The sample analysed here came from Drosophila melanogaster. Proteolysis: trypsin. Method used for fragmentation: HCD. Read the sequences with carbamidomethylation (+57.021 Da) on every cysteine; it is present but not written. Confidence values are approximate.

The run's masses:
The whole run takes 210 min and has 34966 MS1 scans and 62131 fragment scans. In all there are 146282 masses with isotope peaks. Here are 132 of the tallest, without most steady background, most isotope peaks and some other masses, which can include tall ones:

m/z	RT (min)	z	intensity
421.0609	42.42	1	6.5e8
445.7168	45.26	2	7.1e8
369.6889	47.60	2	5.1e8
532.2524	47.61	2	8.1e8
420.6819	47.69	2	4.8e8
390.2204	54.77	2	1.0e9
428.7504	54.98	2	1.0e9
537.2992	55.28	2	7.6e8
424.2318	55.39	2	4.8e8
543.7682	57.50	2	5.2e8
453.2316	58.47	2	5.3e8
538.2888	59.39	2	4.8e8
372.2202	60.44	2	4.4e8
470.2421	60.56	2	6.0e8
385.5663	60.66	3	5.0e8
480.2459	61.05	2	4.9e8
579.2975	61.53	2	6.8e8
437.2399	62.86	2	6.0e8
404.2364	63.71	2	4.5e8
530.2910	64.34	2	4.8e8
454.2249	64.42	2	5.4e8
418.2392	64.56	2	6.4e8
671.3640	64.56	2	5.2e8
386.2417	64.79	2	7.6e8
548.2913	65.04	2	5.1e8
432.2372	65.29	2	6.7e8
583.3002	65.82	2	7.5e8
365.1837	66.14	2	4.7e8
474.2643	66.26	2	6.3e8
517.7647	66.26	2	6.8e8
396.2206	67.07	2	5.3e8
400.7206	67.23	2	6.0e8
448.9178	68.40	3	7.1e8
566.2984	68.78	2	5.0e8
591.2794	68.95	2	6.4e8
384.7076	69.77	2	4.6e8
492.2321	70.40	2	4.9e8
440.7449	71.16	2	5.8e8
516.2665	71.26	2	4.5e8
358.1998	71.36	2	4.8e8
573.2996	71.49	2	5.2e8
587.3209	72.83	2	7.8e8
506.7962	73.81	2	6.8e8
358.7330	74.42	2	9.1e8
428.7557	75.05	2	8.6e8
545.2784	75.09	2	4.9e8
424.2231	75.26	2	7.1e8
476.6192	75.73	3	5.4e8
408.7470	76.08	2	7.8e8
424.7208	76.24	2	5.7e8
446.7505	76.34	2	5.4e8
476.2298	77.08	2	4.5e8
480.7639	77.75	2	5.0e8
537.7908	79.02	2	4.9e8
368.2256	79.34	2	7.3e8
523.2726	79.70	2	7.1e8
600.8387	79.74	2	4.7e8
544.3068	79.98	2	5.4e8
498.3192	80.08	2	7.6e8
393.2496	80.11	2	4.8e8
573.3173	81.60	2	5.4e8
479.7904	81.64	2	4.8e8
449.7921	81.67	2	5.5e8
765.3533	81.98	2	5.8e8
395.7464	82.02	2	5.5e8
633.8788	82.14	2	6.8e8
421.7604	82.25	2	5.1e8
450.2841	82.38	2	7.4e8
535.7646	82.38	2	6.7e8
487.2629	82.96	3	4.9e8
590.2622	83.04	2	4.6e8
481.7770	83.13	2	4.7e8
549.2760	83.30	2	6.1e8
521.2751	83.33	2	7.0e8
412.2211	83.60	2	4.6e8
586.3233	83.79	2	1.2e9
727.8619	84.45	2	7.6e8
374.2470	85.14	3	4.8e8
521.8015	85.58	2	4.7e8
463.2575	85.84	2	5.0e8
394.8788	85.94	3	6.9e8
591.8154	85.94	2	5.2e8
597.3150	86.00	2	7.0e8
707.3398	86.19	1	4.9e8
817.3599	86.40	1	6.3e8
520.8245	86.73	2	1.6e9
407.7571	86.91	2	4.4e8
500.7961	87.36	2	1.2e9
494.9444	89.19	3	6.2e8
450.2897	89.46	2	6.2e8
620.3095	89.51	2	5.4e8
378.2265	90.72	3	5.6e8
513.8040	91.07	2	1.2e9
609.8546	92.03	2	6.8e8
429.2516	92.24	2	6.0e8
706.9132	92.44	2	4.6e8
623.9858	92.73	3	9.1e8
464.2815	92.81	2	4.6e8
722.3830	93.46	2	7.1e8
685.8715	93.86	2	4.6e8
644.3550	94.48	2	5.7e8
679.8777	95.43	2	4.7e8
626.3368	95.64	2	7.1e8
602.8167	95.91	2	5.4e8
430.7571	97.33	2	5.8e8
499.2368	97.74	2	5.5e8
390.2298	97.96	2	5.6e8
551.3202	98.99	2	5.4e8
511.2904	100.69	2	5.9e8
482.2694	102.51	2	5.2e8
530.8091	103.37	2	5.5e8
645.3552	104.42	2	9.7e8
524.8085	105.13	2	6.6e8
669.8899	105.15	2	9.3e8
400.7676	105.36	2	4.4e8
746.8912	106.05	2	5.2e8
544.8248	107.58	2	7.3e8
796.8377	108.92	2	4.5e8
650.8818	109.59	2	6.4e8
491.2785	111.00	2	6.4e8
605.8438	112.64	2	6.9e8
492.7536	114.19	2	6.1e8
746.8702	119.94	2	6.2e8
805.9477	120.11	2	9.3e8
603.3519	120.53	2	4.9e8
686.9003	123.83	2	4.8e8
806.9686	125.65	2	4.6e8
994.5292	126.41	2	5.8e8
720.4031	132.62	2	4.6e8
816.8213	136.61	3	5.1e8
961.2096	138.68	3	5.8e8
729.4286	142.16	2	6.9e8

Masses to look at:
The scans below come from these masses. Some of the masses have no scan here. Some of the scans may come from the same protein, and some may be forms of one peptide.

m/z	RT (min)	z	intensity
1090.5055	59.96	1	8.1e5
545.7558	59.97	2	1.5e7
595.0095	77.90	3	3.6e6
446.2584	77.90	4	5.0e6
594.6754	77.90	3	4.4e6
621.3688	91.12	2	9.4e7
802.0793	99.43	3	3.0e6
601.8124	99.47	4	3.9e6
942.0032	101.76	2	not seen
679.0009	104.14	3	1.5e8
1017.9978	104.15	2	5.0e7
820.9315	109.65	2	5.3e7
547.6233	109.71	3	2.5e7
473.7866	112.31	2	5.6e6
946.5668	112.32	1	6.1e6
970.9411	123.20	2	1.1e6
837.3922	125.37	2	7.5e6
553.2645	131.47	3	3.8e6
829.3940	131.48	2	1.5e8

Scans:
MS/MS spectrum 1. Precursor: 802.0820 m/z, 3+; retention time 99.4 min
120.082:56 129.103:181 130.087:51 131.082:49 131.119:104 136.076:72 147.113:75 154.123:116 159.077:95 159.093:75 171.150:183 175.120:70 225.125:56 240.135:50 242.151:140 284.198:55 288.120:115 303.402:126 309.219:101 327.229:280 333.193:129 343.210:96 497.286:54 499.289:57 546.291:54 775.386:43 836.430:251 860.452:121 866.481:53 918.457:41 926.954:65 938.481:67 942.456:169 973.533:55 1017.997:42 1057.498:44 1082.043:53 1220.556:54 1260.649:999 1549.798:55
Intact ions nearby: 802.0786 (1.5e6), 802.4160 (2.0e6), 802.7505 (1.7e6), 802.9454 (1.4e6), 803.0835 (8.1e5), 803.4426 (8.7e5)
Ions assigned: 147.11: y1 +K, 333.19: y2 +W, 866.48: y6, 1549.80: y12, 1018.00: y17(2+), 1082.04: y18(2+) +K, 242.15: b2 +LQ, 499.29: b4 +KE, 129.10: y1-18, 130.09: y1-17, 225.13: b2-17, 136.08: Imm-Y, 159.09: Imm-W
Match: LQKEAGNNPSEEQLKEYIWK - strong

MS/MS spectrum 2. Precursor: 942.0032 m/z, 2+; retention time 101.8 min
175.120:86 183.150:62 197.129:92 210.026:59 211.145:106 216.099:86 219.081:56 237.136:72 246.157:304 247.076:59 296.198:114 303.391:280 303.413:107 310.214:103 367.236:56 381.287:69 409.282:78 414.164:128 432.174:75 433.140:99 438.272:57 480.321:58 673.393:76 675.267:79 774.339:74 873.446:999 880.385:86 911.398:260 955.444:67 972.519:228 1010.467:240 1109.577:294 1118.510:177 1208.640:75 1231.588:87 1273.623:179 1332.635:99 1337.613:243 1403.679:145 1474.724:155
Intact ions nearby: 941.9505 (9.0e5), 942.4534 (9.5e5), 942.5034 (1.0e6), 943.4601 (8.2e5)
Ions assigned: 955.44: y8, 1118.51: y9 +Y, 1231.59: y10 +I, 1332.64: y11 +T, 1403.68: y12 +A, 1474.72: y13 +A, 211.15: b2 +LP, 310.21: b3 +V, 409.28: b4 +V, 480.32: b5 +A, 183.15: a2, 381.29: a4
Match: LPVVAATIYCNTYRGGK - very strong

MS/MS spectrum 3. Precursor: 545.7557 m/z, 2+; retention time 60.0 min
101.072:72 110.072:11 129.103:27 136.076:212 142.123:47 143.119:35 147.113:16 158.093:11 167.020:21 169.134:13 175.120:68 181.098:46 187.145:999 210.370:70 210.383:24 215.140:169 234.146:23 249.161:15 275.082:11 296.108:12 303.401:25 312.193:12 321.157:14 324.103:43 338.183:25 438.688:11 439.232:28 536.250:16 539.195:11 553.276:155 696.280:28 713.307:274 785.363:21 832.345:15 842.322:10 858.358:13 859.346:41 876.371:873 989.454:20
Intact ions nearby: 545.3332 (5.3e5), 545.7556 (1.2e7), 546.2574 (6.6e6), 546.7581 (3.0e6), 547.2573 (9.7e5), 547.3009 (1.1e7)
Ions assigned: 175.12: y1 +R, 338.18: y2 +Y, 439.23: y3 +T, 553.28: y4 +N, 713.31: y5 +C, 876.37: y6 +Y, 438.69: y6(2+), 989.45: y7 +I, 215.14: b2 +TI, 158.09: y1-17, 321.16: y2-17, 536.25: y4-17, 696.28: y5-17, 858.36: y6-18, 859.35: y6-17, 187.15: a2, 275.08: CN internal, 296.11: YC-28 internal, 324.10: YC internal, 539.20: YCNT internal, 136.08: Imm-Y
Match: TIYCNTYR - very strong

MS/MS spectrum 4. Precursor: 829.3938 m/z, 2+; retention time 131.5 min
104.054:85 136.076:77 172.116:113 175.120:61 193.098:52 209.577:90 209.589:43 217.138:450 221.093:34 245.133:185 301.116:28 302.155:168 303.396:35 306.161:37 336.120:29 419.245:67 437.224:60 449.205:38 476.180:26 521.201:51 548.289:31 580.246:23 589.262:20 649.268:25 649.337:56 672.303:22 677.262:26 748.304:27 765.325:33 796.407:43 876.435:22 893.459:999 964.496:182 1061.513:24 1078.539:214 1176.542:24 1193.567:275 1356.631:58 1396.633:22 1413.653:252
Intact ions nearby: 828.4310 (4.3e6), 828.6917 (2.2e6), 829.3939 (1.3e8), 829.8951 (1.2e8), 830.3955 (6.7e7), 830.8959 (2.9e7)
Ions assigned: 175.12: y1 +R, 306.16: y2 +M, 419.25: y3 +L, 548.29: y4 +E, 649.34: y5 +T, 796.41: y6 +F, 893.46: y7 +P, 964.50: y8 +A, 1078.54: y9 +N, 1193.57: y10 +D, 1356.63: y11 +Y, 1413.65: y12 +G, 245.13: b2 +ML, 302.16: b3 +G, 580.25: b5 +YD, 765.33: b7 +NA, 876.44: y7-17, 1061.51: y9-17, 1176.54: y10-17, 1396.63: y12-17, 677.26: b6-17, 748.30: b7-17, 217.14: a2, 193.10: GY-28 internal, 221.09: GY internal, 301.12: DNA internal, 336.12: GYD internal, 449.21: LGYD internal, 104.05: Imm-M, 136.08: Imm-Y
Match: MLGYDNAPFTELMR - very strong

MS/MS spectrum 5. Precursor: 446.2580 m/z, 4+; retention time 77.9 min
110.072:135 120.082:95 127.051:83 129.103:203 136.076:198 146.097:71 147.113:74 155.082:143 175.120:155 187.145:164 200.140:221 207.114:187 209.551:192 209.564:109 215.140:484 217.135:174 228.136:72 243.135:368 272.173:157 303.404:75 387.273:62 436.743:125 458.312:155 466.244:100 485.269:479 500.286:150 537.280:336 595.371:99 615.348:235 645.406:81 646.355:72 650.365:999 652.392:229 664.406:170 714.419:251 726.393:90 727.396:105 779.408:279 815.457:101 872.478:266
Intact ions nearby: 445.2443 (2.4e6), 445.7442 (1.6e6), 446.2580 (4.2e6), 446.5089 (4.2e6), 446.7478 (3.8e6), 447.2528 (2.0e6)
Ions assigned: 175.12: y1 +R, 387.27: y3 +VL, 458.31: y4 +A, 595.37: y5 +H, 652.39: y6 +G, 815.46: y7 +Y, 872.48: y8 +G, 436.74: y8(2+), 485.27: y9(2+) +P, 215.14: b2 +TL, 615.35: b6, 714.42: b7 +V, 187.15: a2, 155.08: PG internal, 200.14: QV-28 internal, 228.14: QV internal, 110.07: Imm-H, 136.08: Imm-Y
Match: TLKSGQVVPGYGHAVLR - very strong

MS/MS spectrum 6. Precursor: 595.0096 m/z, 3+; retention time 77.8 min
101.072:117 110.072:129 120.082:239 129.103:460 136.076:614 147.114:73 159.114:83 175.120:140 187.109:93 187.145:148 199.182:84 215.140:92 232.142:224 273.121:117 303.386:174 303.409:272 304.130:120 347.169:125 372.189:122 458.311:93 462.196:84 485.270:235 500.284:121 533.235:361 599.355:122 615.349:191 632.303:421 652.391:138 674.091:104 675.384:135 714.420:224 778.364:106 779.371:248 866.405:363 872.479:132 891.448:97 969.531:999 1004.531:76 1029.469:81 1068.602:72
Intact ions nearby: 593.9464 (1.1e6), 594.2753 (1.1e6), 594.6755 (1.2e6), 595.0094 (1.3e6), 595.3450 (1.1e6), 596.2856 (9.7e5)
Ions assigned: 175.12: y1 +R, 458.31: y4 +AVL, 652.39: y6 +GH, 872.48: y8 +GY, 969.53: y9 +P, 485.27: y9(2+), 1068.60: y10 +V, 215.14: b2 +TL, 615.35: b6, 714.42: b7 +V, 187.15: a2, 273.12: SGQ internal, 372.19: SGQV internal, 101.07: Imm-Q, 110.07: Imm-H, 136.08: Imm-Y
Match: TLKSGQVVPGYGHAVLR picked at isotope +1 - very strong

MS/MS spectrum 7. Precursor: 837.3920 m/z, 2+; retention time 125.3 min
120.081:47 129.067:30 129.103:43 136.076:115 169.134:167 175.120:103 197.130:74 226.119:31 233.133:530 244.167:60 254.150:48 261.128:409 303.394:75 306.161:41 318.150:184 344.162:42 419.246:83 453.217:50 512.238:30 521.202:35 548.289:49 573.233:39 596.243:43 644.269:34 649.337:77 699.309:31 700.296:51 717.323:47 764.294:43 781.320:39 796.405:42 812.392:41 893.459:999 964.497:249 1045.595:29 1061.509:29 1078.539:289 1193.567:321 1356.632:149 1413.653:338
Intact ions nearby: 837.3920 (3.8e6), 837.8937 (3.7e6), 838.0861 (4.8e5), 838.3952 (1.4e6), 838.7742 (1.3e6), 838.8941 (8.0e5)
Relative to scan 4, this peptide measures about 16.00 Da heavier. Shared peaks include scan 4's y5, y6, y7, y8, y9, y10, y11 and y12. Moved by the same mass: scan 4's b2 to 261.13, b3 to 318.15, b5 to 596.24, b7 to 781.32.
Ions assigned: 175.12: y1 +R, 306.16: y2 +M, 419.25: y3 +L, 548.29: y4 +E, 649.34: y5 +T, 796.41: y6 +F, 893.46: y7 +P, 964.50: y8 +A, 1078.54: y9 +N, 1193.57: y10 +D, 1356.63: y11 +Y, 1413.65: y12 +G, 261.13: b2 +M[Oxidation]L, 318.15: b3 +G, 596.24: b5 +YD, 781.32: b7 +NA, 1061.51: y9-17, 197.13: b2-64, 254.15: b3-64, 717.32: b7-64, 764.29: b7-17, 233.13: a2, 120.08: Imm-F, 136.08: Imm-Y
Match: M[Oxidation]LGYDNAPFTELMR - very strong

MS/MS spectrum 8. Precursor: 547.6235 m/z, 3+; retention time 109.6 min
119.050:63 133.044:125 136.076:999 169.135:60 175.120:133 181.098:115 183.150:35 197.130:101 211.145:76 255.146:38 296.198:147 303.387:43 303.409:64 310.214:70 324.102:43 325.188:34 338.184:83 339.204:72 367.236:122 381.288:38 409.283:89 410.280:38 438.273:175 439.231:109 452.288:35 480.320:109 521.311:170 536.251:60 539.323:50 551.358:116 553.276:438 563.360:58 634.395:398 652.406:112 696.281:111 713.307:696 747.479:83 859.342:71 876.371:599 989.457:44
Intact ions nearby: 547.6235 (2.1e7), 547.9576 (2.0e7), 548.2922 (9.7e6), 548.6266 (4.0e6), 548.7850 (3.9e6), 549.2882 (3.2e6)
Against scan 2, this peptide measures about 242.14 Da lighter. Recurring here: that scan's b2, b3, b4 and b5. Moved by the same mass: scan 2's y8 to 713.31 (y5 here), y9 to 876.37 (y6 here), y10 to 989.46 (y7 here).
Ions assigned: 175.12: y1 +R, 338.18: y2 +Y, 439.23: y3 +T, 553.28: y4 +N, 713.31: y5 +C, 876.37: y6 +Y, 989.46: y7 +I, 211.15: b2 +LP, 310.21: b3 +V, 409.28: b4 +V, 480.32: b5 +A, 551.36: b6 +A, 652.41: b7 +T, 536.25: y4-17, 696.28: y5-17, 859.34: y6-17, 634.40: b7-18, 747.48: b8-18, 183.15: a2, 381.29: a4, 169.14: PV-28 internal, 197.13: PV internal, 296.20: PVV internal, 324.10: YC internal, 367.24: PVVA internal, 438.27: PVVAA internal, 539.32: PVVAAT internal, 133.04: Imm-C(cam), 136.08: Imm-Y
Match: LPVVAATIYCNTYR - very strong

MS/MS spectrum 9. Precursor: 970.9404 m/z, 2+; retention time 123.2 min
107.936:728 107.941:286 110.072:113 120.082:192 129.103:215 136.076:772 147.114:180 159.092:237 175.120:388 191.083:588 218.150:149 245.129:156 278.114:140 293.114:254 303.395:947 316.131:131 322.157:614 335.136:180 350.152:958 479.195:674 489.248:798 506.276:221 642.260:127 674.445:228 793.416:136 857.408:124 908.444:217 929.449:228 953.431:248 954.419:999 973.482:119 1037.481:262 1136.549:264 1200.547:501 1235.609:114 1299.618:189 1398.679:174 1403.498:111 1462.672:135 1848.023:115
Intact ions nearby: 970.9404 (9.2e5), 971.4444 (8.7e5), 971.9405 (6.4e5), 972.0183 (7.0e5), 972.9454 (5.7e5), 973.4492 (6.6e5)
Ions assigned: 147.11: y1 +K, 218.15: y2 +A, 793.42: y7, 908.44: y8 +D, 1037.48: y9 +E, 1200.55: y10 +Y, 1299.62: y11 +V, 1462.67: y12 +Y, 350.15: b2 +YW, 479.20: b3 +E, 642.26: b4 +Y, 129.10: y1-18, 973.48: y9-64, 1136.55: y10-64, 1398.68: y12-64, 322.16: a2, 136.08: Imm-Y, 159.09: Imm-W
Match: YWEYVYEDSM[Oxidation]DLIAK - very strong

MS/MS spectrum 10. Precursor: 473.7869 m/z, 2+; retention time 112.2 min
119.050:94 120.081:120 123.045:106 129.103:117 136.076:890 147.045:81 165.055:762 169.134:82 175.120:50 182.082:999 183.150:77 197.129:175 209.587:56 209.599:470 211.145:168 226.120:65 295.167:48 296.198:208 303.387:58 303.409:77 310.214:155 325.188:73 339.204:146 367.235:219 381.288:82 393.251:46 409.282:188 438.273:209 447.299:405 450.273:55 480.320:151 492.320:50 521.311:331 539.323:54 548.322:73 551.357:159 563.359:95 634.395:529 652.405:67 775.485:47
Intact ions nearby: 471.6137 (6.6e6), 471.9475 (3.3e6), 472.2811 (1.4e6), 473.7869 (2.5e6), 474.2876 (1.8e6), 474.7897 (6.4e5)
Relative to scan 8, the neutral mass is about 694.29 Da lighter. Shared peaks include scan 8's b2, b3, b4, b5, b6 and b7. Shifted by that mass: that scan's y6 to 182.08 (y1 here), y7 to 295.17 (y2 here).
Ions assigned: 182.08: y1 +Y, 295.17: y2 +I, 211.15: b2 +LP, 310.21: b3 +V, 409.28: b4 +V, 480.32: b5 +A, 551.36: b6 +A, 652.41: b7 +T, 634.40: b7-18, 183.15: a2, 381.29: a4, 169.13: PV-28 internal, 197.13: PV internal, 296.20: PVV internal, 367.24: PVVA internal, 438.27: PVVAA internal, 539.32: PVVAAT internal, 136.08: Imm-Y
Match: LPVVAATIY - very strong

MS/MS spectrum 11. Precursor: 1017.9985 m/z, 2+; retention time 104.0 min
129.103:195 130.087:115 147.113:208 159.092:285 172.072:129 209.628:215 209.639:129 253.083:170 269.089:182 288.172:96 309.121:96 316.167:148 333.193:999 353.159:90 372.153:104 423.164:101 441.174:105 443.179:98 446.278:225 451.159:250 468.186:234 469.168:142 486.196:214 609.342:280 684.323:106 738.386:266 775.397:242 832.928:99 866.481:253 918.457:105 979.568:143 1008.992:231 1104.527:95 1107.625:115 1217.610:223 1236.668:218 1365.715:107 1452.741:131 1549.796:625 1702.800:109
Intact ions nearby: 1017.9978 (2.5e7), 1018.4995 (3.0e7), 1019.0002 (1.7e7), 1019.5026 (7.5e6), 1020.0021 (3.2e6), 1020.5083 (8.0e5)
Relative to scan 1, this peptide measures about 369.24 Da lighter. Recurring here: scan 1's y1, y2, y6 and y12.
Ions assigned: 147.11: y1 +K, 333.19: y2 +W, 446.28: y3 +I, 609.34: y4 +Y, 738.39: y5 +E, 866.48: y6 +K, 979.57: y7 +L, 1107.63: y8 +Q, 1236.67: y9 +E, 1365.72: y10 +E, 1452.74: y11 +S, 1549.80: y12 +P, 775.40: y12(2+), 372.15: b4, 486.20: b5 +N, 1702.80: b15, 129.10: y1-18, 130.09: y1-17, 316.17: y2-17, 468.19: b5-18, 469.17: b5-17, 1008.99: precursor-18(2+), 172.07: GN internal, 443.18: PSEE internal, 684.32: PSEEQL internal, 159.09: Imm-W
Match: EAGNNPSEEQLKEYIWK - very strong

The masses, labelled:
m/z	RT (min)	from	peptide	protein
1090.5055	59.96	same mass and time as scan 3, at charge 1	TIYCNTYR	Cs1
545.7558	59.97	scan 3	TIYCNTYR	Cs1
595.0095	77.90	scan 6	TLKSGQVVPGYGHAVLR picked at isotope +1	Cs1
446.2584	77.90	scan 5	TLKSGQVVPGYGHAVLR	Cs1
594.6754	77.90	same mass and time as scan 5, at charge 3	TLKSGQVVPGYGHAVLR	Cs1
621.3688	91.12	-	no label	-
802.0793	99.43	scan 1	LQKEAGNNPSEEQLKEYIWK	Cs1
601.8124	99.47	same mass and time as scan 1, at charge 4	LQKEAGNNPSEEQLKEYIWK	Cs1
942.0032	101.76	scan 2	LPVVAATIYCNTYRGGK	Cs1
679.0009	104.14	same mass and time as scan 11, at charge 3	EAGNNPSEEQLKEYIWK	Cs1
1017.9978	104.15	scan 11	EAGNNPSEEQLKEYIWK	Cs1
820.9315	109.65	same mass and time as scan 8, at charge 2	LPVVAATIYCNTYR	Cs1
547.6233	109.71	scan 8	LPVVAATIYCNTYR	Cs1
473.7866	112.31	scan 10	LPVVAATIY	Cs1
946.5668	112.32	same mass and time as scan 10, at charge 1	LPVVAATIY	Cs1
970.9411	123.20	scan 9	YWEYVYEDSM[Oxidation]DLIAK	Cs1
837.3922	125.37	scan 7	M[Oxidation]LGYDNAPFTELMR	Cs1
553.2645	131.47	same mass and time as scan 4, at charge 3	MLGYDNAPFTELMR	Cs1
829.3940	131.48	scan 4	MLGYDNAPFTELMR	Cs1

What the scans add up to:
- Scans 1, 2, 3, 4, 5, 6, 7, 8, 9, 10 and 11: 9 peptides of Probable citrate synthase, mitochondrial (Cs1, Q9W401). These scans cover residues 195-226, 244-257 and 316-352 of its 464 residues.